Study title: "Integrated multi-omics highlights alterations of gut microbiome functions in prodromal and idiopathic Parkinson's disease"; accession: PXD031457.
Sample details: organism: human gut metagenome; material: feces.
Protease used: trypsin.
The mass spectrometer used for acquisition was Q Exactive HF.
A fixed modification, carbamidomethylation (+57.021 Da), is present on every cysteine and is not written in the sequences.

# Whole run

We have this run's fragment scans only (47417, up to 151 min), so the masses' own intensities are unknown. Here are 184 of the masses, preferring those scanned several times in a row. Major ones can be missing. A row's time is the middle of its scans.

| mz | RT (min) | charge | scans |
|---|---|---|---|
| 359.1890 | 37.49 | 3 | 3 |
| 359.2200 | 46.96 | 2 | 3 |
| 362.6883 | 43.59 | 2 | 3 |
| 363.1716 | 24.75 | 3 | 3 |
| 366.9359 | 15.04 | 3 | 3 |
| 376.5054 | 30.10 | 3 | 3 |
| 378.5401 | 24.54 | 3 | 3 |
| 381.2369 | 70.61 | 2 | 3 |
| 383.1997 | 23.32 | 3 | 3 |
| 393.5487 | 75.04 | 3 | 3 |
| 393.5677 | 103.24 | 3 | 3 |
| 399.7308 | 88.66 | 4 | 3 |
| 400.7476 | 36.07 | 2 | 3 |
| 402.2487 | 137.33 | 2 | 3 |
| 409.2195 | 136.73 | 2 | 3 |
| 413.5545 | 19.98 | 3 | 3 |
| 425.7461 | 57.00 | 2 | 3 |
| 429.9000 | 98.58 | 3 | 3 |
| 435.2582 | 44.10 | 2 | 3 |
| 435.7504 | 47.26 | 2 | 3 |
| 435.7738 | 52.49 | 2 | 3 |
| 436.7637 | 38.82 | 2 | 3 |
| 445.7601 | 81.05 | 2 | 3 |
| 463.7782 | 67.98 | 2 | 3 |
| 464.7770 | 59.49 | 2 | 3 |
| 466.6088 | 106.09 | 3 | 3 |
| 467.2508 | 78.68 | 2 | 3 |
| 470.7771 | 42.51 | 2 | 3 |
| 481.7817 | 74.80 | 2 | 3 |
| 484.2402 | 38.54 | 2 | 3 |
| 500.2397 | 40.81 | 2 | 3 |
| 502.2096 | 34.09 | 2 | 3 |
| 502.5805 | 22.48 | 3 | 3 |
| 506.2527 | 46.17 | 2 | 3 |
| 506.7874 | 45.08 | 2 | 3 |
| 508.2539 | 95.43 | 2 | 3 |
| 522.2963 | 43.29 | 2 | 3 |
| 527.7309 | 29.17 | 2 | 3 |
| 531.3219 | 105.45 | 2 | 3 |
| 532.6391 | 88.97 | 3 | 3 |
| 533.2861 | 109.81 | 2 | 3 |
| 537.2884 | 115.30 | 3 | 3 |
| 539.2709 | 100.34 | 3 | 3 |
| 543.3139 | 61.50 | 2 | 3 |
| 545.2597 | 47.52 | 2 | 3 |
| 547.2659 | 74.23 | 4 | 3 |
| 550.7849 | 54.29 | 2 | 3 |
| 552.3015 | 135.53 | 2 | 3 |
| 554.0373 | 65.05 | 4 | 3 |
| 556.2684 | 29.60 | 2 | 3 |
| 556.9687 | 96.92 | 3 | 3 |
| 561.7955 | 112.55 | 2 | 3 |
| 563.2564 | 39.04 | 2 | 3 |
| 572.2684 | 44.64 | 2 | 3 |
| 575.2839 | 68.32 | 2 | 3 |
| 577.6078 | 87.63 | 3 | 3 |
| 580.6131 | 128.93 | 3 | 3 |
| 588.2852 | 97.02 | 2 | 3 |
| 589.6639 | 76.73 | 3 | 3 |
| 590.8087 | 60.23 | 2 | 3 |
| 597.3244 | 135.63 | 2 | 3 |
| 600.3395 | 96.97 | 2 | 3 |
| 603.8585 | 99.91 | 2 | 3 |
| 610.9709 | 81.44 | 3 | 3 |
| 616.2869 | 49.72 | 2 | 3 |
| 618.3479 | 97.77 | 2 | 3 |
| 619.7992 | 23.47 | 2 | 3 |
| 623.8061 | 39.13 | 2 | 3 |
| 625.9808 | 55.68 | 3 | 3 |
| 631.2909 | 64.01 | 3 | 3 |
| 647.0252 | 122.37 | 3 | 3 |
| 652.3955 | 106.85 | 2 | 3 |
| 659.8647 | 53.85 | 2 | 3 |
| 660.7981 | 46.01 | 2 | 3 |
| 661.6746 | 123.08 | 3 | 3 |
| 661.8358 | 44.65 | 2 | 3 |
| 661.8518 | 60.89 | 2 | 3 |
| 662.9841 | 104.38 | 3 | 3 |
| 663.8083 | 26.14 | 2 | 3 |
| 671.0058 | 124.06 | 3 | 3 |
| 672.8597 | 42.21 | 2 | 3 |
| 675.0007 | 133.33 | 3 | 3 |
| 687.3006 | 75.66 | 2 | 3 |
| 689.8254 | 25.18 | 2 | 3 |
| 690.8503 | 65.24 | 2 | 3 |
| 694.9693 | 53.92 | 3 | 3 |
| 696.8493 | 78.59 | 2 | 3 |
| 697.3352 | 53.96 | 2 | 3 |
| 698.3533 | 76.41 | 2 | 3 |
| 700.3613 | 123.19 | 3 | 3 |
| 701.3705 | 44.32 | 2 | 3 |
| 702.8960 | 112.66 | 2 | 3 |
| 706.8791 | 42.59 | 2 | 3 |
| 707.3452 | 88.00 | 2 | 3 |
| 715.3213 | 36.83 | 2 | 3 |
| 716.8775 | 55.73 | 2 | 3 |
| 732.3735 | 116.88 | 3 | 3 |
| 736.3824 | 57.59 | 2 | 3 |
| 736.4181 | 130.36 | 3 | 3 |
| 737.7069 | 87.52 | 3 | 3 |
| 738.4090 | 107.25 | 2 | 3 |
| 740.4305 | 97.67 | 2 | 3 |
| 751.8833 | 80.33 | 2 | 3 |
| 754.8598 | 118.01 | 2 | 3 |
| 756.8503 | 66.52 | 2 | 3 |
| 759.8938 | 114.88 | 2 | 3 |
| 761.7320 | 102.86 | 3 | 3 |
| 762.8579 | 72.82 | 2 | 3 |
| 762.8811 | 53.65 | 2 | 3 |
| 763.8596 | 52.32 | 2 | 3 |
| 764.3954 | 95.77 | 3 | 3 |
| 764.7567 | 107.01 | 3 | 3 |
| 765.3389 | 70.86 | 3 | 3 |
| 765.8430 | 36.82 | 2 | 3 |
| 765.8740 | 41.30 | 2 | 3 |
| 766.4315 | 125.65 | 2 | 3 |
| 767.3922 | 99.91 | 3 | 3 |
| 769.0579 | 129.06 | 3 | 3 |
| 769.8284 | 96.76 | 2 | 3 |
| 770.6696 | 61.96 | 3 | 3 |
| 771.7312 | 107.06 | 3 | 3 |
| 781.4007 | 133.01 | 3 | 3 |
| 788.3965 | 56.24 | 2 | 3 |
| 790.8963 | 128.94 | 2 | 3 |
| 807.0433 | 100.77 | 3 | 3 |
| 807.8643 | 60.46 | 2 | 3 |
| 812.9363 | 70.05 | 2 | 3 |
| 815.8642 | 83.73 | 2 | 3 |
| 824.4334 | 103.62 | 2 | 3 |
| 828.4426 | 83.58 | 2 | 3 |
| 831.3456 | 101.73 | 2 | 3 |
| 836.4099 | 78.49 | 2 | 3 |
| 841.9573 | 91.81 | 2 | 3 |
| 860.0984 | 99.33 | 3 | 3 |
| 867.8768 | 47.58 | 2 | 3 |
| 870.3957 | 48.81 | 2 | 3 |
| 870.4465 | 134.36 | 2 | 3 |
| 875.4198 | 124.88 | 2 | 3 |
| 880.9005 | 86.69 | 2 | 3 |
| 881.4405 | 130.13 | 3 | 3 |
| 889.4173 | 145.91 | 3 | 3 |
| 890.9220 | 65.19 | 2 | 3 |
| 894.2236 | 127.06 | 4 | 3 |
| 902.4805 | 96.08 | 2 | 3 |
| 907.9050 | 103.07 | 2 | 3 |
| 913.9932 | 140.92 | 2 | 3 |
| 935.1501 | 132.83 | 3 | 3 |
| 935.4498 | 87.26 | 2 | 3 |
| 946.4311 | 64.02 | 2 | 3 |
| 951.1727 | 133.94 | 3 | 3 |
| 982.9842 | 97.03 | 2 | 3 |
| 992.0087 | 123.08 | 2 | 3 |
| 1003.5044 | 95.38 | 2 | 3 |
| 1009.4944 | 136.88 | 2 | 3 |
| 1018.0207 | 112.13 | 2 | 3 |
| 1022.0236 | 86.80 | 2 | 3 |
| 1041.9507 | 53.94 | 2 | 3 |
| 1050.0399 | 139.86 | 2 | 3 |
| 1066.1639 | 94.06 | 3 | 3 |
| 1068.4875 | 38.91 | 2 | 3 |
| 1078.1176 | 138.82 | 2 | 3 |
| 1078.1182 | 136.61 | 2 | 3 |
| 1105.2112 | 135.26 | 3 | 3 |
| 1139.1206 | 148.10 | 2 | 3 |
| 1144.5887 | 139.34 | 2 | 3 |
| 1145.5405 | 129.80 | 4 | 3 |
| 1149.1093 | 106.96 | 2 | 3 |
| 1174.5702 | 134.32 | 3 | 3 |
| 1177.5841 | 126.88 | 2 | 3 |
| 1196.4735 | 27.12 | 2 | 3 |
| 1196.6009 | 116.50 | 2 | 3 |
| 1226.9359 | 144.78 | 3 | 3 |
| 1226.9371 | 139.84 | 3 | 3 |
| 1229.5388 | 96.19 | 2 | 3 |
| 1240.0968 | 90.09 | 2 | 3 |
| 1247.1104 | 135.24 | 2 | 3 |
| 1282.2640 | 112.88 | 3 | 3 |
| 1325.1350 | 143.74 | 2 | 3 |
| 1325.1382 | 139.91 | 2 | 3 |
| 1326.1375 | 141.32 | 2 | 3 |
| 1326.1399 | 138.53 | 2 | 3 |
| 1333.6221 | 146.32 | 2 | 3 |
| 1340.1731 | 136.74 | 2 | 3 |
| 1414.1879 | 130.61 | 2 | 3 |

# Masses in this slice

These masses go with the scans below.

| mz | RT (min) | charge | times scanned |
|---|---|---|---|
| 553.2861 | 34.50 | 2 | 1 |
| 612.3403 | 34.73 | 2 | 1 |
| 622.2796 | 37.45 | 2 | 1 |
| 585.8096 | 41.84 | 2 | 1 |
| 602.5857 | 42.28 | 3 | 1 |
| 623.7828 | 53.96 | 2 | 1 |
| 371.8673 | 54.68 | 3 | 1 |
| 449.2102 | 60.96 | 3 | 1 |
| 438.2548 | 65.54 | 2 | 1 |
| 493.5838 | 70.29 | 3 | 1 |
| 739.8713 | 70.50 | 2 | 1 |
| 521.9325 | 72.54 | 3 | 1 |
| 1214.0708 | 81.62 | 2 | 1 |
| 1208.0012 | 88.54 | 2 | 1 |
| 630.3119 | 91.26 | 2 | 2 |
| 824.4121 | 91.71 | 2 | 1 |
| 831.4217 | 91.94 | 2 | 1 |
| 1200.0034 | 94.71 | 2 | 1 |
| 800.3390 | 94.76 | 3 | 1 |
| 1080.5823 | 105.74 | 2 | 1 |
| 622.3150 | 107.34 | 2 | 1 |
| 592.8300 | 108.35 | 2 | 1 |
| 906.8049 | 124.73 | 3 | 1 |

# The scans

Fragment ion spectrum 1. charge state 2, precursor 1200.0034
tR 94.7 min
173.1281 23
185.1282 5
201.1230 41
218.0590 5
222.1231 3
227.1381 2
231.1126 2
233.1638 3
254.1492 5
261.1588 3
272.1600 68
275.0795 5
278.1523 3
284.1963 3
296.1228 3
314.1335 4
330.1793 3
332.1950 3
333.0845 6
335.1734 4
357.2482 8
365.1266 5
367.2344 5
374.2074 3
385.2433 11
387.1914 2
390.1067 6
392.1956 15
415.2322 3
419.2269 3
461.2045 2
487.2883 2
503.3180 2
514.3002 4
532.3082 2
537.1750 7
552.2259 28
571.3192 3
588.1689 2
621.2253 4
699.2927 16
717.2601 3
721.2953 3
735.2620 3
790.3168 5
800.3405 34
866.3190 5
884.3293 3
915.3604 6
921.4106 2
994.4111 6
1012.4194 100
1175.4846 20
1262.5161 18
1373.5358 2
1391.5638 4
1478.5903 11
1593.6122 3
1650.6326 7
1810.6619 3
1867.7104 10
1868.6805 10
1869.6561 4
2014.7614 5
Identified fragments:
m/z 173.1281: a2
m/z 185.1282: internal-AL
m/z 201.1230: b2
m/z 218.0590: internal-GC
m/z 233.1638: internal-LF-CO
m/z 254.1492: b3-H2O
m/z 261.1588: internal-LF
m/z 272.1600: b3
m/z 275.0795: internal-GCG
m/z 278.1523: y2
m/z 284.1963: internal-VAL
m/z 296.1228: internal-PDT-H2O
m/z 314.1335: internal-PDT
m/z 332.1950: internal-ALF
m/z 333.0845: internal-CGD
m/z 335.1734: y3
m/z 357.2482: a4
m/z 365.1266: internal-FGC
m/z 367.2344: b4-H2O
m/z 385.2433: b4
m/z 390.1067: internal-GCGD
m/z 392.1956: y4
m/z 461.2045: internal-PDTF
m/z 514.3002: b5-H2O
m/z 532.3082: b5
m/z 552.2259: y5
m/z 571.3192: b6-H2O
m/z 699.2927: y6
m/z 800.3405: y7
m/z 915.3604: y8
m/z 921.4106: b9
m/z 994.4111: y9-H2O
m/z 1012.4194: y9
m/z 1175.4846: y10
m/z 1262.5161: y11
m/z 1373.5358: y12-H2O
m/z 1391.5638: y12
m/z 1478.5903: y13
m/z 1593.6122: y14
m/z 1650.6326: y15
m/z 1810.6619: y16
m/z 2014.7614: y18
Proposed peptide: TVALFGCGDSESYPDTFCGGMK
P(correct): 0.99

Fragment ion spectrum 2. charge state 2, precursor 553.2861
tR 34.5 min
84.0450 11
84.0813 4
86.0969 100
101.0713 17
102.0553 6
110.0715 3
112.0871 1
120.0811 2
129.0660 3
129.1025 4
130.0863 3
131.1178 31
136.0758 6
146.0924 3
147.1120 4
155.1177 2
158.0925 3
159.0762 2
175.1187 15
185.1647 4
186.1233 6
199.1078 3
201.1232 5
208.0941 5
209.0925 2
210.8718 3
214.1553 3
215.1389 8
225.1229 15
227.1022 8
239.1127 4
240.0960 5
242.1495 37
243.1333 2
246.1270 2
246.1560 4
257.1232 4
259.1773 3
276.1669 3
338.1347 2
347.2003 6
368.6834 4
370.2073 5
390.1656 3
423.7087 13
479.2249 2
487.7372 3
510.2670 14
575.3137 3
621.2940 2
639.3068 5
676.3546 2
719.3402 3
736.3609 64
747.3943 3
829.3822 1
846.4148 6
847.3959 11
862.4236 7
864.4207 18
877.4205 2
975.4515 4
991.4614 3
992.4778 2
Identified fragments:
m/z 84.0450: immonium E-H2O
m/z 86.0969: immonium L/I
m/z 101.0713: immonium Q
m/z 102.0553: immonium E
m/z 112.0871: immonium R-NH3
m/z 136.0758: immonium Y
m/z 158.0925: y1-NH3
m/z 175.1187: y1
m/z 199.1078: internal-PE-CO
m/z 209.0925: internal-PE-H2O
m/z 214.1553: a2
m/z 225.1229: b2-NH3
m/z 227.1022: internal-PE
m/z 242.1495: b2
m/z 246.1560: y2
m/z 257.1232: internal-QQ
m/z 347.2003: y3
m/z 368.6834: y6 2+
m/z 370.2073: b3
m/z 390.1656: internal-PEY
m/z 423.7087: y7-H2O 2+
m/z 487.7372: y8-H2O 2+
m/z 510.2670: y4
m/z 621.2940: y5-H2O
m/z 639.3068: y5
m/z 719.3402: y6-NH3
m/z 736.3609: y6
m/z 846.4148: y7-H2O
m/z 847.3959: y7-NH3
m/z 864.4207: y7
m/z 975.4515: y8-NH3
m/z 992.4778: y8
Proposed peptide: LQQPEYTAR
P(correct): 0.99

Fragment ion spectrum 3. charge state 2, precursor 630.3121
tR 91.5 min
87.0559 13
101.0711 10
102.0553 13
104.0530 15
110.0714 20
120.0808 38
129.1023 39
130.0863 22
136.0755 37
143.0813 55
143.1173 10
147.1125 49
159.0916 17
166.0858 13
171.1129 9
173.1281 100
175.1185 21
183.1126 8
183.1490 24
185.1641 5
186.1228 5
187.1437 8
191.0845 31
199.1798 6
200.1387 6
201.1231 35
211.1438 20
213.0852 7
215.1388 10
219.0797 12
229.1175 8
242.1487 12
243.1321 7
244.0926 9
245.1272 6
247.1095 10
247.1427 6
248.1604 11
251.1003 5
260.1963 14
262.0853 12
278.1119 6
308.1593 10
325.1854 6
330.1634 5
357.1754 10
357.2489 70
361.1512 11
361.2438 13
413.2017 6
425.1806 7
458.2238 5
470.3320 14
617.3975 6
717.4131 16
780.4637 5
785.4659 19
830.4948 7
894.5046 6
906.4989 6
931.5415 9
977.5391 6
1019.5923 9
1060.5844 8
Identified fragments:
m/z 87.0559: immonium N
m/z 104.0530: immonium M
m/z 120.0808: immonium F
m/z 129.1023: y1-H2O
m/z 130.0863: y1-NH3
m/z 136.0755: immonium Y
m/z 147.1125: y1
m/z 191.0845: a2
m/z 219.0797: b2
m/z 260.1963: y2
m/z 357.2489: y3
m/z 425.1806: internal-NYF
m/z 470.3320: y4
m/z 617.3975: y5
m/z 780.4637: y6
m/z 894.5046: y7
m/z 977.5391: y8-CH4SO
Proposed peptide: SMM[Oxidation]NYFLPLK
P(correct): 0.98

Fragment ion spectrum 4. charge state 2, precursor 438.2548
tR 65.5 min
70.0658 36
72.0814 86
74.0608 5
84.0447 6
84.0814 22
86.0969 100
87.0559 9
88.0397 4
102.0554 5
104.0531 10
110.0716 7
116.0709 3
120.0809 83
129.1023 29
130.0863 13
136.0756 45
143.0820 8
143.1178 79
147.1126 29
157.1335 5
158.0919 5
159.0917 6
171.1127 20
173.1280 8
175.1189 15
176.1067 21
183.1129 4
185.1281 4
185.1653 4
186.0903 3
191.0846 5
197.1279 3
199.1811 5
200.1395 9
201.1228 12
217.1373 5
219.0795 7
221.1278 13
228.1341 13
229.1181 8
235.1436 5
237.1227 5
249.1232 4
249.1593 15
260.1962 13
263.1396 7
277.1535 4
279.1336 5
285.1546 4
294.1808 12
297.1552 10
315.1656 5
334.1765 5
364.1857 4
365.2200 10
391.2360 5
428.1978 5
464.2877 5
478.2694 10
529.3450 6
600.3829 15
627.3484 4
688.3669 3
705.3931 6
Identified fragments:
m/z 84.0814: immonium K-NH3
m/z 86.0969: immonium L/I
m/z 104.0531: immonium M
m/z 129.1023: y1-H2O
m/z 130.0863: y1-NH3
m/z 143.1178: a2
m/z 147.1126: y1
m/z 171.1127: b2
m/z 200.1395: a3
m/z 228.1341: b3
m/z 260.1962: y2
m/z 285.1546: b4
m/z 315.1656: internal-GGIS
m/z 391.2360: y3
m/z 478.2694: y4
m/z 688.3669: y7-NH3
m/z 705.3931: y7
Proposed peptide: GLGGISMLK
P(correct): 0.99

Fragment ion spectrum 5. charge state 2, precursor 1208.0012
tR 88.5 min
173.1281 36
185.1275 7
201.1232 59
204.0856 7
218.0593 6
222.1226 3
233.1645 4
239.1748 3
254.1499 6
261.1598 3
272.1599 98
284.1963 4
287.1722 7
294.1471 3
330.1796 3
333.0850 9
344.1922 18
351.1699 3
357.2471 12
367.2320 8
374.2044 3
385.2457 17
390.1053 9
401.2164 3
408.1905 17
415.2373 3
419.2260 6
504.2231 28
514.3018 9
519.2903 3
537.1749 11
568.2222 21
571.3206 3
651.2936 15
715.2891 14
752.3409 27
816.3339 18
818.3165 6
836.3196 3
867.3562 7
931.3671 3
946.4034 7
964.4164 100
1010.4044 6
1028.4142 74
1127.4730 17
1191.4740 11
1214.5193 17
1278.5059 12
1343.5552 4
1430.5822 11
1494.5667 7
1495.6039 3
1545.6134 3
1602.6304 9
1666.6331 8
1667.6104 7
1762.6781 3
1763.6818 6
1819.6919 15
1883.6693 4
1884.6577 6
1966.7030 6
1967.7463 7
Compared with scan 1, the neutral mass is about 16.00 Da heavier. The peaks in common include that scan's b2, b3 and b4. Shifted by that mass: scan 1's y2 to 294.1471, y3 to 351.1699, y4 to 408.1905, y5 to 568.2222, y6 to 715.2891.
Identified fragments:
m/z 173.1281: a2
m/z 185.1275: internal-AL
m/z 201.1232: b2
m/z 218.0593: internal-GC
m/z 233.1645: internal-LF-CO
m/z 254.1499: b3-H2O
m/z 261.1598: internal-LF
m/z 272.1599: b3
m/z 284.1963: internal-VAL
m/z 287.1722: y3-CH4SO
m/z 294.1471: y2
m/z 333.0850: internal-CGD
m/z 344.1922: y4-CH4SO
m/z 351.1699: y3
m/z 357.2471: a4
m/z 367.2320: b4-H2O
m/z 385.2457: b4
m/z 390.1053: internal-GCGD
m/z 408.1905: y4
m/z 504.2231: y5-CH4SO
m/z 514.3018: b5-H2O
m/z 568.2222: y5
m/z 571.3206: b6-H2O
m/z 651.2936: y6-CH4SO
m/z 715.2891: y6
m/z 752.3409: y7-CH4SO
m/z 816.3339: y7
m/z 931.3671: y8
m/z 964.4164: y9-CH4SO
m/z 1010.4044: y9-H2O
m/z 1028.4142: y9
m/z 1127.4730: y10-CH4SO
m/z 1191.4740: y10
m/z 1214.5193: y11-CH4SO
m/z 1278.5059: y11
m/z 1343.5552: y12-CH4SO
m/z 1430.5822: y13-CH4SO
m/z 1494.5667: y13
m/z 1545.6134: y14-CH4SO
m/z 1602.6304: y15-CH4SO
m/z 1666.6331: y15
m/z 1819.6919: y17-CH4SO
m/z 1883.6693: y17
m/z 1884.6577: y17 isotope
Proposed peptide: TVALFGCGDSESYPDTFCGGM[Oxidation]K
P(correct): 0.99

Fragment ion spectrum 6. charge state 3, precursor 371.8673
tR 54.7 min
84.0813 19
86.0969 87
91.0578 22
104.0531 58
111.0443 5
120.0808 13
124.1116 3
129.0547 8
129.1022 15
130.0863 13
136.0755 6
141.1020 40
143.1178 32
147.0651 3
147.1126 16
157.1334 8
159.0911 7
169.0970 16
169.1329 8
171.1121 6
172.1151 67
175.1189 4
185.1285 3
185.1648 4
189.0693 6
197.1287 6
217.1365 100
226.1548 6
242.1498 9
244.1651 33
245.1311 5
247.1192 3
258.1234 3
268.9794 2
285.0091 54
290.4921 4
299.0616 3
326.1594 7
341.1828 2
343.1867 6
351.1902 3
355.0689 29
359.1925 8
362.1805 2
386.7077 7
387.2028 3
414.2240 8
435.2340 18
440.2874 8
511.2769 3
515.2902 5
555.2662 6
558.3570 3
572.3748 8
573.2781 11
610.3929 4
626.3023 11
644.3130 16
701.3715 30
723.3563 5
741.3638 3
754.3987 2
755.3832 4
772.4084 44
Identified fragments:
m/z 84.0813: immonium K-NH3
m/z 86.0969: immonium L/I
m/z 104.0531: immonium M
m/z 129.1022: y1-H2O
m/z 130.0863: y1-NH3
m/z 141.1020: internal-PA-CO
m/z 147.1126: y1
m/z 159.0911: immonium W
m/z 169.0970: internal-PA
m/z 217.1365: a2
m/z 245.1311: b2
m/z 258.1234: internal-AW
m/z 290.4921: y7 3+
m/z 341.1828: y3-H2O
m/z 343.1867: internal-WR
m/z 351.1902: y5 2+
m/z 359.1925: y3
m/z 386.7077: y6 2+
m/z 414.2240: internal-AWR
m/z 435.2340: y7 2+
m/z 511.2769: internal-PAWR
m/z 515.2902: y4
m/z 555.2662: internal-WRPD
m/z 701.3715: y5
m/z 723.3563: internal-PAWRPD
m/z 754.3987: y6-H2O
m/z 755.3832: y6-NH3
m/z 772.4084: y6
Proposed peptide: MIPAWRPDK
P(correct): 0.98

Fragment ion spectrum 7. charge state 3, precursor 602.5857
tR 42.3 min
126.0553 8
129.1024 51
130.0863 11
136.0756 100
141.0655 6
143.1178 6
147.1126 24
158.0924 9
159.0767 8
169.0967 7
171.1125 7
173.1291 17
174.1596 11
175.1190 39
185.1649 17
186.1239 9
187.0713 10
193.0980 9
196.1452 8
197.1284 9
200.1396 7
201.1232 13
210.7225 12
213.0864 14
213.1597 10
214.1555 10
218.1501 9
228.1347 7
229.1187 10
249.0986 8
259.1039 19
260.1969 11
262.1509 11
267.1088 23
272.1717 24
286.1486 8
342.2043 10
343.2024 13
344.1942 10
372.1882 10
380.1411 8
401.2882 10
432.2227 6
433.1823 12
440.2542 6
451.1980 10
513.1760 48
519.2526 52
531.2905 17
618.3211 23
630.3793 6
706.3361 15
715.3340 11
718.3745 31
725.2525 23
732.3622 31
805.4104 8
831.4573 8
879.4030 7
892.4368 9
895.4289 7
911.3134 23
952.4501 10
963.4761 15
Identified fragments:
m/z 136.0756: immonium Y
m/z 158.0924: y1-NH3
m/z 159.0767: internal-EG-CO
m/z 175.1190: y1
m/z 187.0713: internal-EG
m/z 213.0864: internal-DP
m/z 249.0986: b2-H2O
m/z 267.1088: b2
m/z 286.1486: y2-NH3
m/z 380.1411: b3-H2O
m/z 432.2227: y3
m/z 513.1760: b4
m/z 519.2526: y4
m/z 618.3211: y5
m/z 715.3340: y6-NH3
m/z 725.2525: b6
m/z 732.3622: y6
m/z 895.4289: y7
m/z 911.3134: b8
m/z 952.4501: y8
Proposed peptide: HEMDPDEGYNVSEQR
P(correct): 0.99
Probable co-eluting peptide: QLASVTVEDSR [z=2] - y2 262.1509, y6 706.3361, y7 805.4104, y8 892.4368, y9 963.4761

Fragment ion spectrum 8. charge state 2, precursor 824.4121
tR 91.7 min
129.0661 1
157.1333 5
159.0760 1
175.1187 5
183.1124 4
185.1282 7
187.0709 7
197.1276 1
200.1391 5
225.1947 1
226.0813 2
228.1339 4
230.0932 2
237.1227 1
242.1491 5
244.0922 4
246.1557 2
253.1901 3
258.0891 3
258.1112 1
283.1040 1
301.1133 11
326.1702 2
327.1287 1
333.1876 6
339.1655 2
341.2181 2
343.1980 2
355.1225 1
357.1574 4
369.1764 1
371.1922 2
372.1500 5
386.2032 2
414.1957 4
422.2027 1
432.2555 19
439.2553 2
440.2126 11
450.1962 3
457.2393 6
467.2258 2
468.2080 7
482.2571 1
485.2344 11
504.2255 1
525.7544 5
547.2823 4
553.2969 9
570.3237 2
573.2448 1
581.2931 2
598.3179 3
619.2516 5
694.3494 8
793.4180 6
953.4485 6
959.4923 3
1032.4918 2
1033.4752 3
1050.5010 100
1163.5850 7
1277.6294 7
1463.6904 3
Identified fragments:
m/z 129.0661: internal-AG
m/z 157.1333: a2
m/z 159.0760: internal-SA
m/z 175.1187: y1
m/z 185.1282: b2
m/z 187.0709: internal-GE
m/z 200.1391: internal-NL-CO
m/z 226.0813: internal-EN-H2O
m/z 228.1339: internal-NL
m/z 230.0932: internal-PC-CO
m/z 242.1491: b3
m/z 244.0922: internal-EN
m/z 246.1557: y2
m/z 258.0891: internal-PC
m/z 283.1040: internal-GEN-H2O
m/z 301.1133: internal-GEN
m/z 333.1876: y3
m/z 343.1980: a4
m/z 357.1574: internal-PCV
m/z 371.1922: b4
m/z 372.1500: internal-AGEN
m/z 414.1957: internal-GENL
m/z 432.2555: y4
m/z 457.2393: a5
m/z 467.2258: b5-H2O
m/z 468.2080: b5-NH3
m/z 485.2344: b5
m/z 504.2255: internal-PCVF
m/z 525.7544: y9 2+
m/z 547.2823: y5
m/z 570.3237: a6
m/z 581.2931: b6-NH3
m/z 598.3179: b6
m/z 619.2516: internal-PCVFD
m/z 694.3494: y6
m/z 793.4180: y7
m/z 953.4485: y8
m/z 1032.4918: y9-H2O
m/z 1033.4752: y9-NH3
m/z 1050.5010: y9
m/z 1163.5850: y10
m/z 1277.6294: y11
m/z 1463.6904: y13
Proposed peptide: IAGENLPCVFDVSAR
P(correct): 0.99

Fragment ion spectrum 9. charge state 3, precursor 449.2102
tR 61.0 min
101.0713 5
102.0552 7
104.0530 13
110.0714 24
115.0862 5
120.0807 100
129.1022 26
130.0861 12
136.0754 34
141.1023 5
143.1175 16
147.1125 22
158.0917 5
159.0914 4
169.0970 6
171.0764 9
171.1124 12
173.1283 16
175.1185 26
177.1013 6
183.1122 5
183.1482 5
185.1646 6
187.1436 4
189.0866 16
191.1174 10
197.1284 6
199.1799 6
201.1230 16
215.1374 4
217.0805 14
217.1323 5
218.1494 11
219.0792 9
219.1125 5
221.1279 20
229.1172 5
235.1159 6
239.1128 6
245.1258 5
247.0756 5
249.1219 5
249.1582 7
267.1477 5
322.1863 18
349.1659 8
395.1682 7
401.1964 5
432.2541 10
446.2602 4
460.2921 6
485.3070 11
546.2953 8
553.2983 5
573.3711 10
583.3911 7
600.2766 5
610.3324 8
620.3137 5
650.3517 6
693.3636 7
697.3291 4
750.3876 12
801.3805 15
Identified fragments:
m/z 104.0530: immonium M
m/z 110.0714: immonium H
m/z 120.0807: immonium F
m/z 158.0917: y1-NH3
m/z 175.1185: y1
m/z 201.1230: a2
m/z 229.1172: b2
m/z 322.1863: y2
m/z 401.1964: y6 2+
m/z 801.3805: y6
Proposed peptide: LDMANPNMHFR
P(correct): 0.90

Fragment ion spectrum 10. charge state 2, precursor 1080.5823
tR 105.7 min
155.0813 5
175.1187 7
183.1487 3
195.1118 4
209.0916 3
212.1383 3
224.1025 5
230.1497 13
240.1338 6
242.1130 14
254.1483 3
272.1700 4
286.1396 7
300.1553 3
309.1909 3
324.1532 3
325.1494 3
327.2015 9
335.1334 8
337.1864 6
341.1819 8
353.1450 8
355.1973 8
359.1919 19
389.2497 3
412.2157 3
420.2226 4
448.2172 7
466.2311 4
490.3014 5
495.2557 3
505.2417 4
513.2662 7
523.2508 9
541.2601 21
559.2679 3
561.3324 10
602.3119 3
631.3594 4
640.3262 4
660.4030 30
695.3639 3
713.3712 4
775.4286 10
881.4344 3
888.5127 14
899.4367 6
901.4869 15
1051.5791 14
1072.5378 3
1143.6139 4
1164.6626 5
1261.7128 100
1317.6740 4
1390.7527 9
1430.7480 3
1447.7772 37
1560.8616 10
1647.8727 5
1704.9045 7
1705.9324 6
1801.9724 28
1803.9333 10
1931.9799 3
Identified fragments:
m/z 155.0813: internal-PG
m/z 175.1187: y1
m/z 212.1383: b2-H2O
m/z 224.1025: internal-PGS-H2O
m/z 230.1497: b2
m/z 242.1130: internal-PGS
m/z 286.1396: internal-DVA
m/z 300.1553: internal-LGE
m/z 337.1864: internal-KEP-H2O
m/z 341.1819: b3-H2O
m/z 355.1973: internal-KEP
m/z 359.1919: b3
m/z 389.2497: y3
m/z 412.2157: internal-KEPG
m/z 490.3014: y4
m/z 495.2557: b5-H2O
m/z 513.2662: b5
m/z 541.2601: internal-PGSLGE
m/z 561.3324: y5
m/z 631.3594: y11 2+
m/z 660.4030: y6
m/z 775.4286: y7
m/z 881.4344: b9-H2O
m/z 888.5127: y8
m/z 899.4367: b9
m/z 901.4869: y17 2+
m/z 1051.5791: y9
m/z 1164.6626: y10
m/z 1261.7128: y11
m/z 1390.7527: y12
m/z 1430.7480: y13-NH3
m/z 1447.7772: y13
m/z 1560.8616: y14
m/z 1704.9045: y16
m/z 1801.9724: y17
Proposed peptide: TKEPGSLGEPLYLDVATTLR
P(correct): 0.99

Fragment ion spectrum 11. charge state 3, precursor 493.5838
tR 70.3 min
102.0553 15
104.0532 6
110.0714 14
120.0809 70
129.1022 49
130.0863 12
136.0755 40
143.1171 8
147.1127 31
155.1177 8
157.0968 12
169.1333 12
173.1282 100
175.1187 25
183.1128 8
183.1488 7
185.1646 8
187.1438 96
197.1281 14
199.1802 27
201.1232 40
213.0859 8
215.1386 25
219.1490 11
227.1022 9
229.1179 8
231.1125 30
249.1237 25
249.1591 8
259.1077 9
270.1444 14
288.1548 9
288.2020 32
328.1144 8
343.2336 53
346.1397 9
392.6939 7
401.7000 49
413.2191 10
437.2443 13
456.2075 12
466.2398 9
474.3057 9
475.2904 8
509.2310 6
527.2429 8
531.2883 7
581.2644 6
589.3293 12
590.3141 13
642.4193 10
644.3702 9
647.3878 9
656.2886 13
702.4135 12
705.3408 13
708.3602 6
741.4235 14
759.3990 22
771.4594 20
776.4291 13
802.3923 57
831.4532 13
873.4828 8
Identified fragments:
m/z 102.0553: a1
m/z 120.0809: immonium F
m/z 129.1022: y1-H2O
m/z 130.0863: y1-NH3
m/z 147.1127: y1
m/z 249.1237: a2
m/z 259.1077: b2-H2O
m/z 270.1444: internal-SIS-H2O
m/z 288.1548: internal-SIS
m/z 328.1144: internal-PDD
m/z 346.1397: b3-H2O
m/z 392.6939: y7-H2O 2+
m/z 401.7000: y7 2+
m/z 456.2075: internal-PDDK
m/z 475.2904: y4
m/z 527.2429: internal-PDDKA
m/z 590.3141: y5
m/z 656.2886: internal-PDDKAE
m/z 705.3408: y6
m/z 802.3923: y7
Proposed peptide: EFSISIPDDKAEK
P(correct): 0.90

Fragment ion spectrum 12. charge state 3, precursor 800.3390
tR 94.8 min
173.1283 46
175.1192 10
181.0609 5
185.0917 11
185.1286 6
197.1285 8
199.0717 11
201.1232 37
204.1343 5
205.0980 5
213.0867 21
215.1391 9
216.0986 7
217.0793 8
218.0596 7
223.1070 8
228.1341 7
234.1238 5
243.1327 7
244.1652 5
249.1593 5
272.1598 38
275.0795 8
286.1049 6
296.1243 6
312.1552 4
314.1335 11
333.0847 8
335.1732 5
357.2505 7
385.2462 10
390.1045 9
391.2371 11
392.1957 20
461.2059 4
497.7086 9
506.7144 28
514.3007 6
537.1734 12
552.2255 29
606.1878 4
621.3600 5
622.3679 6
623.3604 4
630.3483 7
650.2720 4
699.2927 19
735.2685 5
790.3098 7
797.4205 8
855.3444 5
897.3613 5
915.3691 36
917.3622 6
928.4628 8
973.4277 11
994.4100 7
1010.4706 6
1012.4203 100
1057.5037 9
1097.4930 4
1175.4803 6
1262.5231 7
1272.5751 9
The same neutral mass as scan 1, in a different charge state and at about the same time. The peaks in common include that scan's y3, y4, y5, y6, y8, y9, y10 and y11.
Identified fragments:
m/z 173.1283: a2
m/z 185.0917: internal-PD-CO
m/z 185.1286: internal-AL
m/z 199.0717: internal-SE-H2O
m/z 201.1232: b2
m/z 205.0980: internal-FG
m/z 213.0867: internal-PD
m/z 217.0793: internal-SE
m/z 218.0596: internal-GC
m/z 244.1652: a3
m/z 272.1598: b3
m/z 275.0795: internal-GCG
m/z 296.1243: internal-PDT-H2O
m/z 314.1335: internal-PDT
m/z 333.0847: internal-CGD
m/z 335.1732: y3
m/z 357.2505: a4
m/z 385.2462: b4
m/z 390.1045: internal-GCGD
m/z 392.1957: y4
m/z 461.2059: internal-PDTF
m/z 497.7086: y9-H2O 2+
m/z 506.7144: y9 2+
m/z 514.3007: b5-H2O
m/z 552.2255: y5
m/z 699.2927: y6
m/z 897.3613: y8-H2O
m/z 915.3691: y8
m/z 994.4100: y9-H2O
m/z 1012.4203: y9
m/z 1175.4803: y10
m/z 1262.5231: y11
Proposed peptide: TVALFGCGDSESYPDTFCGGMK
P(correct): 0.99

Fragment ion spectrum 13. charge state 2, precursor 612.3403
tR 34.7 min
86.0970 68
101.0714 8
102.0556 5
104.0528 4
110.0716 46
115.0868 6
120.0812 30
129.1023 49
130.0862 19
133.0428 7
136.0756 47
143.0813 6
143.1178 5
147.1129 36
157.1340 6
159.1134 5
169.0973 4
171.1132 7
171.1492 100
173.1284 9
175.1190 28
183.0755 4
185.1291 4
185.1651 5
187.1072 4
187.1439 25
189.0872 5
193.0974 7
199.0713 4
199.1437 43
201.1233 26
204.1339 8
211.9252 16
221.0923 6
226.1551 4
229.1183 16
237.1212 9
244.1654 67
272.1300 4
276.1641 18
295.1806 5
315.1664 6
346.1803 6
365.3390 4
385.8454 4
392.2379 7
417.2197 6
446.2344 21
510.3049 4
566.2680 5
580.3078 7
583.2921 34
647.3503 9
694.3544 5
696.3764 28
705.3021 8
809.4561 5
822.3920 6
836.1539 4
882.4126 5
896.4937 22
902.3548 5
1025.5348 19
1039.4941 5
Identified fragments:
m/z 86.0970: immonium L/I
m/z 101.0714: immonium Q
m/z 102.0556: immonium E
m/z 110.0716: immonium H
m/z 129.1023: y1-H2O
m/z 130.0862: y1-NH3
m/z 147.1129: y1
m/z 171.1492: a2
m/z 173.1284: internal-SI-CO
m/z 187.1072: y2-NH3
m/z 199.1437: b2
m/z 201.1233: internal-SI
m/z 204.1339: y2
m/z 229.1183: internal-VE
m/z 315.1664: y3-NH3
m/z 446.2344: y4
m/z 566.2680: y5-NH3
m/z 583.2921: y5
m/z 696.3764: y6
m/z 809.4561: y7
m/z 896.4937: y8
m/z 1025.5348: y9
Proposed peptide: VVESIIHNQGK
P(correct): 0.99

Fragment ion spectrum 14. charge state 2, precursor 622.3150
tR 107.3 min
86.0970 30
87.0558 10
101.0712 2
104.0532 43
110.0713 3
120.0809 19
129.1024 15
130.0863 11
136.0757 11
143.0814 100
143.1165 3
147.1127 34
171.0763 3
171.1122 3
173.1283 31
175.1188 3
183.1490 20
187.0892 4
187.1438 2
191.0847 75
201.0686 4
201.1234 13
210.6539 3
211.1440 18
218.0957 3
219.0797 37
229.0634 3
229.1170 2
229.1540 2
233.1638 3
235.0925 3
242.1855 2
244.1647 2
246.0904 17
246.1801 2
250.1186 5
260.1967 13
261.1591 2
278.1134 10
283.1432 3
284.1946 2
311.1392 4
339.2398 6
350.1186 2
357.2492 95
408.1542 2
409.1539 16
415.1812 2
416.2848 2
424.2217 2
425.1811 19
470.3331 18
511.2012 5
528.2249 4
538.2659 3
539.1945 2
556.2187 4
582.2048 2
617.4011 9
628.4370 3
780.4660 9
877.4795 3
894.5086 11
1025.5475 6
Relative to scan 3, the neutral mass is about 15.99 Da lighter. Shared peaks include that scan's b2, y1, y2, y3, y4, y5, y6 and y7.
Identified fragments:
m/z 86.0970: immonium L/I
m/z 87.0558: immonium N
m/z 104.0532: immonium M
m/z 120.0809: immonium F
m/z 129.1024: y1-H2O
m/z 130.0863: y1-NH3
m/z 136.0757: immonium Y
m/z 147.1127: y1
m/z 183.1490: internal-LP-CO
m/z 191.0847: a2
m/z 201.0686: b2-H2O
m/z 211.1440: internal-LP
m/z 218.0957: internal-MN-CO
m/z 219.0797: b2
m/z 233.1638: internal-FL-CO
m/z 242.1855: y2-H2O
m/z 246.0904: internal-MN
m/z 250.1186: internal-NY-CO
m/z 260.1967: y2
m/z 261.1591: internal-FL
m/z 278.1134: internal-NY
m/z 283.1432: internal-YF-CO
m/z 311.1392: internal-YF
m/z 339.2398: y3-H2O
m/z 350.1186: b3
m/z 357.2492: y3
m/z 409.1539: internal-MNY
m/z 424.2217: internal-YFL
m/z 425.1811: internal-NYF
m/z 470.3331: y4
m/z 538.2659: internal-NYFL
m/z 556.2187: internal-MNYF
m/z 617.4011: y5
m/z 780.4660: y6
m/z 877.4795: y7-NH3
m/z 894.5086: y7
m/z 1025.5475: y8
Proposed peptide: SMMNYFLPLK
P(correct): 0.99

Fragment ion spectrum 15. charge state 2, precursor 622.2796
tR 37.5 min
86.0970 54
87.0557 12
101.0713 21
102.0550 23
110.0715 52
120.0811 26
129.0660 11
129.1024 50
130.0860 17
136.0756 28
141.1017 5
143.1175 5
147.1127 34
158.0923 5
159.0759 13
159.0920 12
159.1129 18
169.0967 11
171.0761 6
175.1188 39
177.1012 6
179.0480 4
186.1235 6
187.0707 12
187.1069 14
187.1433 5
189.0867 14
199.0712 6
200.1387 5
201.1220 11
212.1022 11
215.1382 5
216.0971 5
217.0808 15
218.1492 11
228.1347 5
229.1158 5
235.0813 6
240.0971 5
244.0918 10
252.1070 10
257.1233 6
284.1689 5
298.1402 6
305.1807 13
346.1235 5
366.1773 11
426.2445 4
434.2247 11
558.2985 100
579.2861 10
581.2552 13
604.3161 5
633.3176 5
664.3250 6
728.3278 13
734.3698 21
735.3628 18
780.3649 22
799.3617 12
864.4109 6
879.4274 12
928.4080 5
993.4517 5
Identified fragments:
m/z 102.0550: immonium E
m/z 120.0811: immonium F
m/z 129.1024: y1-H2O
m/z 130.0860: y1-NH3
m/z 147.1127: y1
m/z 159.1129: a2
m/z 169.0967: b2-H2O
m/z 187.1069: b2
m/z 298.1402: b3-H2O
m/z 305.1807: y3
m/z 346.1235: internal-SEE
m/z 434.2247: y4
m/z 581.2552: y5
m/z 664.3250: y6-CH4SO
m/z 728.3278: y6
m/z 735.3628: y7-CH4SO
m/z 799.3617: y7
m/z 864.4109: y8-CH4SO
m/z 928.4080: y8
m/z 993.4517: y9-CH4SO
Proposed peptide: VSEEAFM[Oxidation]EGTK
P(correct): 0.99

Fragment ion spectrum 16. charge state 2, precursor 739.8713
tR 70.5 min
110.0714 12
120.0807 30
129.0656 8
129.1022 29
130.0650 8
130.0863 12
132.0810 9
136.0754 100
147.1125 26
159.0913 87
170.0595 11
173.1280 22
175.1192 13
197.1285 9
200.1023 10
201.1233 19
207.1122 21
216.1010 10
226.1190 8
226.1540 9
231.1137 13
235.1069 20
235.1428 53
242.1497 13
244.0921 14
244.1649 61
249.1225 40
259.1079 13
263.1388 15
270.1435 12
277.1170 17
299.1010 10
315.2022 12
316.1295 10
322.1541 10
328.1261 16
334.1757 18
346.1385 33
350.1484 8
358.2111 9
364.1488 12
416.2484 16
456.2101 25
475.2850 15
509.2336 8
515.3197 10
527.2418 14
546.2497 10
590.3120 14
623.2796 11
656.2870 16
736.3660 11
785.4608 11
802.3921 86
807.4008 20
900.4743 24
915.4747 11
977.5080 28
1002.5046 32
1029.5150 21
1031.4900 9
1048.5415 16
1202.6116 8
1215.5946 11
Same neutral mass as scan 11, at another charge and at about the same time. The peaks in common include that scan's y1, y4, y5 and y7.
Identified fragments:
m/z 120.0807: immonium F
m/z 129.1022: y1-H2O
m/z 130.0863: y1-NH3
m/z 147.1125: y1
m/z 249.1225: a2
m/z 259.1079: b2-H2O
m/z 277.1170: b2
m/z 346.1385: b3-H2O
m/z 364.1488: b3
m/z 456.2101: internal-PDDK
m/z 475.2850: y4
m/z 527.2418: internal-PDDKA
m/z 546.2497: b5-H2O
m/z 590.3120: y5
m/z 656.2870: internal-PDDKAE
m/z 802.3921: y7
m/z 915.4747: y8
m/z 1002.5046: y9
m/z 1202.6116: y11
Proposed peptide: EFSISIPDDKAEK
P(correct): 0.99

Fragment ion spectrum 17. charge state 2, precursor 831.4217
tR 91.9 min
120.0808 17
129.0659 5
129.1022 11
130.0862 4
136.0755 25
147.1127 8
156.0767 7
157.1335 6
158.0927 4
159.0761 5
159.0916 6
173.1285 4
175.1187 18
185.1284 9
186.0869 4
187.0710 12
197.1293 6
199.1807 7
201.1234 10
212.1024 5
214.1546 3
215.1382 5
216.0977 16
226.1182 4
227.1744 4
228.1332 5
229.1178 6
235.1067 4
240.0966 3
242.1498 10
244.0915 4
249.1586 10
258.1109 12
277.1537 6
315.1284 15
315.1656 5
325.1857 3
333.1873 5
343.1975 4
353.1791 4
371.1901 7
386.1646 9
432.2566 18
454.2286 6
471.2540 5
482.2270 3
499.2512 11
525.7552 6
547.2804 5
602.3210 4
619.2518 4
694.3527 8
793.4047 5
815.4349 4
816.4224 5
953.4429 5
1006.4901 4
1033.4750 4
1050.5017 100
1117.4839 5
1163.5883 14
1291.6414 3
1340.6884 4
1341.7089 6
Identified fragments: none
Proposed peptide: no reliable match

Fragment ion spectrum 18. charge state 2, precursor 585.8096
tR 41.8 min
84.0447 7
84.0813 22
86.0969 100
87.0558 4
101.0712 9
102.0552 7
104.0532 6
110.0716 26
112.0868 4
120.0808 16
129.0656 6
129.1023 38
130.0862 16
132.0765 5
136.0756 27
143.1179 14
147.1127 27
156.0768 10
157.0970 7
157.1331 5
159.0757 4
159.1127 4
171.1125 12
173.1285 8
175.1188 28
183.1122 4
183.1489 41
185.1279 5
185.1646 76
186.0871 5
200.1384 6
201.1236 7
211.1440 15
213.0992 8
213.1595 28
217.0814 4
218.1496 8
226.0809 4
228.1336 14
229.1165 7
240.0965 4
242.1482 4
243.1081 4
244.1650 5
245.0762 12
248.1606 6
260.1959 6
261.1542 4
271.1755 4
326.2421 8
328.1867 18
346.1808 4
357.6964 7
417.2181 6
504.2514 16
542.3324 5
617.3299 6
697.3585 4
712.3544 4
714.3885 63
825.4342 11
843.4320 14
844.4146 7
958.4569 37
Identified fragments:
m/z 84.0447: immonium E-H2O
m/z 86.0969: immonium L/I
m/z 87.0558: immonium N
m/z 101.0712: internal-AG-CO
m/z 102.0552: immonium E
m/z 112.0868: immonium R-NH3
m/z 129.0656: internal-AG
m/z 159.0757: internal-SA
m/z 173.1285: internal-IS-CO
m/z 175.1188: y1
m/z 183.1122: internal-IS-H2O
m/z 183.1489: internal-PI-CO
m/z 185.1646: a2
m/z 201.1236: internal-IS
m/z 211.1440: internal-PI
m/z 213.1595: b2
m/z 217.0814: internal-DE-CO
m/z 229.1165: internal-ID
m/z 243.1081: internal-AGN
m/z 245.0762: internal-DE
m/z 328.1867: b3
m/z 346.1808: y3
m/z 357.6964: y7 2+
m/z 417.2181: y4
m/z 504.2514: y5
m/z 617.3299: y6
m/z 697.3585: y7-NH3
m/z 714.3885: y7
m/z 825.4342: b8
m/z 843.4320: y8
m/z 958.4569: y9
Proposed peptide: VIDEPISAGNR
P(correct): 0.99

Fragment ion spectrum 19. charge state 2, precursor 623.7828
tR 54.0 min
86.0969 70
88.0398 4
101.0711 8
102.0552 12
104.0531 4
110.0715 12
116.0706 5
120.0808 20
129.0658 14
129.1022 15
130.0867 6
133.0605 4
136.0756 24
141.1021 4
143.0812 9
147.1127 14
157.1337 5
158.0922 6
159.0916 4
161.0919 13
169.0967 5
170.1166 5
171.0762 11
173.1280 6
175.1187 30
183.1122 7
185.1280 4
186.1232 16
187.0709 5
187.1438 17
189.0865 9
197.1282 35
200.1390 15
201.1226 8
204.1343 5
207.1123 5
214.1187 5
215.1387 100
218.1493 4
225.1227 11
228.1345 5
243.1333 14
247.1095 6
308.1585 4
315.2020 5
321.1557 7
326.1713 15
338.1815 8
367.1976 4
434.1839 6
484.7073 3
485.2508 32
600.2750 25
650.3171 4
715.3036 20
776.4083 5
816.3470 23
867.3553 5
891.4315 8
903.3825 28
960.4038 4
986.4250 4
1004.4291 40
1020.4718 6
Identified fragments:
m/z 86.0969: immonium L/I
m/z 88.0398: immonium D
m/z 102.0552: a1
m/z 120.0808: immonium F
m/z 136.0756: immonium Y
m/z 158.0922: y1-NH3
m/z 161.0919: internal-TS-CO
m/z 171.0762: internal-TS-H2O
m/z 175.1187: y1
m/z 189.0865: internal-TS
m/z 215.1387: a2
m/z 225.1227: b2-H2O
m/z 243.1333: b2
m/z 321.1557: y2-NH3
m/z 326.1713: b3-H2O
m/z 338.1815: y2
m/z 485.2508: y3
m/z 600.2750: y4
m/z 715.3036: y5
m/z 816.3470: y6
m/z 903.3825: y7
m/z 986.4250: y8-H2O
m/z 1004.4291: y8
Proposed peptide: EITSTDDFYR
P(correct): 0.99

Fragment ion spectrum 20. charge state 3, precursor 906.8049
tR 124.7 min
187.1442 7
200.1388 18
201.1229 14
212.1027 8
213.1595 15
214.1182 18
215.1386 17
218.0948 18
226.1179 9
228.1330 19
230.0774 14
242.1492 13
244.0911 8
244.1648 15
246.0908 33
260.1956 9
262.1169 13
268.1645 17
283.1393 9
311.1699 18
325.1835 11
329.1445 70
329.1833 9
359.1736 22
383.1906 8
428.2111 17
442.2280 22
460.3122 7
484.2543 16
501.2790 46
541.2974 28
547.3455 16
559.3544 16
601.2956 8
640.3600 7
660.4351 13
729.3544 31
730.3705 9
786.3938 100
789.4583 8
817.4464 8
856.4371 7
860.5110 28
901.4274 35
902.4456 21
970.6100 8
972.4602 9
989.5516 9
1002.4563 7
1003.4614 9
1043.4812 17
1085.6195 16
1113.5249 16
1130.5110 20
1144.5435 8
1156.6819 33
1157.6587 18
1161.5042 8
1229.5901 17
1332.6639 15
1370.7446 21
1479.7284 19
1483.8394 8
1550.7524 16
Identified fragments:
m/z 187.1442: y3 2+
m/z 214.1182: b2
m/z 242.1492: internal-AVA
m/z 260.1956: y2
m/z 268.1645: internal-PAV
m/z 283.1393: internal-NPA
m/z 329.1445: b3
m/z 359.1736: internal-FNP
m/z 428.2111: b4
m/z 442.2280: internal-NDVL
m/z 460.3122: y4
m/z 541.2974: b5
m/z 547.3455: y5
m/z 601.2956: internal-PAVAFD
m/z 640.3600: b6
m/z 660.4351: y6
m/z 789.4583: y7
m/z 860.5110: y8
m/z 989.5516: y9
m/z 1332.6639: y12
m/z 1479.7284: y13
m/z 1550.7524: y14
Proposed peptide: VNDVLVFNPAVAFDNNEAELSSLLK
P(correct): 0.99

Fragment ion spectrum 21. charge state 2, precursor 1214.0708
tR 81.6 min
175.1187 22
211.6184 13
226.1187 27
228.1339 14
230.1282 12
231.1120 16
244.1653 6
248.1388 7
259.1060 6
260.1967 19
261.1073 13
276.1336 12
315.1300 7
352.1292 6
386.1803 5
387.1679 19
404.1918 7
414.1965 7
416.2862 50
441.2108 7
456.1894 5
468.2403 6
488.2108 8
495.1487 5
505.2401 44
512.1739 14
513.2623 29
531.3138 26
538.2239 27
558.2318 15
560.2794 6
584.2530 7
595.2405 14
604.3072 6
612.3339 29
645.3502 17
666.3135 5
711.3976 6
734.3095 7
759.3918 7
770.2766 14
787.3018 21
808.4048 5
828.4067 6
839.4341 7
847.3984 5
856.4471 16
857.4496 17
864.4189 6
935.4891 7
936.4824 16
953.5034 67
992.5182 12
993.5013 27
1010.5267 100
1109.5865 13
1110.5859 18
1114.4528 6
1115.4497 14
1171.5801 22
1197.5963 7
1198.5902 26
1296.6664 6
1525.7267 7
Identified fragments:
m/z 248.1388: a2
m/z 259.1060: b2-NH3
m/z 260.1967: y2
m/z 276.1336: b2
m/z 386.1803: b3-H2O
m/z 387.1679: b3-NH3
m/z 404.1918: b3
m/z 416.2862: y4
m/z 531.3138: y5
m/z 538.2239: internal-PPNNN[Deamidated]
m/z 558.2318: b5-NH3
m/z 645.3502: y6
m/z 759.3918: y7
m/z 787.3018: b7-NH3
m/z 839.4341: y8-NH3
m/z 856.4471: y8
m/z 857.4496: y8 isotope
m/z 936.4824: y9-NH3
m/z 953.5034: y9
m/z 993.5013: y10-NH3
m/z 1010.5267: y10
m/z 1109.5865: y11
m/z 1114.4528: b10-H2O
m/z 1115.4497: b10-NH3
Proposed peptide: QFQNGNDVNDWVGPPNNN[Deamidated]GVIK
P(correct): 0.99

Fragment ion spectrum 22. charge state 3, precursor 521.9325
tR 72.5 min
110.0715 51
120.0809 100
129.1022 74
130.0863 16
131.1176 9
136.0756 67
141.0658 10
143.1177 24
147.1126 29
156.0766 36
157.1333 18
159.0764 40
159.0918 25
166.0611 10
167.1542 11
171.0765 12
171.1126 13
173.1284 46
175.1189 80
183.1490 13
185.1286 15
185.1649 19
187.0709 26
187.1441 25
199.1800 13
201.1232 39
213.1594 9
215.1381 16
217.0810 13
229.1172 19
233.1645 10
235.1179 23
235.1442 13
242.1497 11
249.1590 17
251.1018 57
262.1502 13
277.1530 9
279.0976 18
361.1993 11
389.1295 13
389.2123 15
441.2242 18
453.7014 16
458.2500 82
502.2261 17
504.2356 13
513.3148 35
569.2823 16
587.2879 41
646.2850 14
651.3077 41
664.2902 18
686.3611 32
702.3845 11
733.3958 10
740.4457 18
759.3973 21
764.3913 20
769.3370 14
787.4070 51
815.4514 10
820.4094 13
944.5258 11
Identified fragments:
m/z 120.0809: immonium F
m/z 159.0918: immonium W
m/z 175.1189: y1
m/z 361.1993: y2
m/z 389.1295: internal-DGDT
m/z 441.2242: y3-NH3
m/z 458.2500: y3
m/z 569.2823: y4-H2O
m/z 587.2879: y4
m/z 646.2850: b6-H2O
m/z 664.2902: b6
m/z 686.3611: y5
m/z 787.4070: y6
Proposed peptide: FKDGDTITVEPWR
P(correct): 0.99

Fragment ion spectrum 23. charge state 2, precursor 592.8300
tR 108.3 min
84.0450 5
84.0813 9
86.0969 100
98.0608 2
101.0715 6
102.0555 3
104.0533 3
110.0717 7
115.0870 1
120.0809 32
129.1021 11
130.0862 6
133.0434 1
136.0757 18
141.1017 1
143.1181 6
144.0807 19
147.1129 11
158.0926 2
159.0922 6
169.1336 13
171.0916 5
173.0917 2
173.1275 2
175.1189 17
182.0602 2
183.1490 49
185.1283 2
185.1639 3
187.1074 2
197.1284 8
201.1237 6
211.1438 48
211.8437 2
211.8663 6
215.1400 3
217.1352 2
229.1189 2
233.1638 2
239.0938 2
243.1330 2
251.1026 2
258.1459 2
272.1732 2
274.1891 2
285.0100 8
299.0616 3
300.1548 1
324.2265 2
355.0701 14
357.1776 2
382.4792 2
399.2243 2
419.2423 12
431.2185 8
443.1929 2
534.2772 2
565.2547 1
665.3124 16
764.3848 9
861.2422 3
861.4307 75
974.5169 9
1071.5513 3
Identified fragments:
m/z 86.0969: immonium L/I
m/z 104.0533: immonium M
m/z 158.0926: y1-NH3
m/z 169.1336: internal-PV-CO
m/z 175.1189: y1
m/z 183.1490: a2
m/z 197.1284: internal-PV
m/z 211.1438: b2
m/z 324.2265: b3
m/z 419.2423: y3
m/z 431.2185: y7 2+
m/z 443.1929: internal-PVMD
m/z 534.2772: y4
m/z 665.3124: y5
m/z 764.3848: y6
m/z 861.4307: y7
m/z 974.5169: y8
m/z 1071.5513: y9
Proposed peptide: LPIPVMDMIR
P(correct): 0.99

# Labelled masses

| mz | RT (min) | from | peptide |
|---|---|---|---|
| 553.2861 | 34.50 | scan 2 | LQQPEYTAR |
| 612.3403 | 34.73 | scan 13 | VVESIIHNQGK |
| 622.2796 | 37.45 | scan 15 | VSEEAFM[Oxidation]EGTK |
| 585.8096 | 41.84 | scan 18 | VIDEPISAGNR |
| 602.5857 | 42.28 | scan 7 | HEMDPDEGYNVSEQR |
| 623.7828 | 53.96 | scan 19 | EITSTDDFYR |
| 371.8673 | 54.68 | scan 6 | MIPAWRPDK |
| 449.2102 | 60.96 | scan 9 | LDMANPNMHFR |
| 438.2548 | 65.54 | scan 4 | GLGGISMLK |
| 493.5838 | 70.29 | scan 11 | EFSISIPDDKAEK |
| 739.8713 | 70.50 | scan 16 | EFSISIPDDKAEK |
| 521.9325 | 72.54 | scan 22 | FKDGDTITVEPWR |
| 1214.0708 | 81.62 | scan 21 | QFQNGNDVNDWVGPPNNN[Deamidated]GVIK |
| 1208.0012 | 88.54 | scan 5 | TVALFGCGDSESYPDTFCGGM[Oxidation]K |
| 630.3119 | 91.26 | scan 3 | SMM[Oxidation]NYFLPLK |
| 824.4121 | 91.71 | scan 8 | IAGENLPCVFDVSAR |
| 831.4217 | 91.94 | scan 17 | unassigned |
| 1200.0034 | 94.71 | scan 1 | TVALFGCGDSESYPDTFCGGMK |
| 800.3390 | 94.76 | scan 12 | TVALFGCGDSESYPDTFCGGMK |
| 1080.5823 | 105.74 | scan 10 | TKEPGSLGEPLYLDVATTLR |
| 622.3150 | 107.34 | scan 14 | SMMNYFLPLK |
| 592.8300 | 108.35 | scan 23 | LPIPVMDMIR |
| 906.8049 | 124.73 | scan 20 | VNDVLVFNPAVAFDNNEAELSSLLK |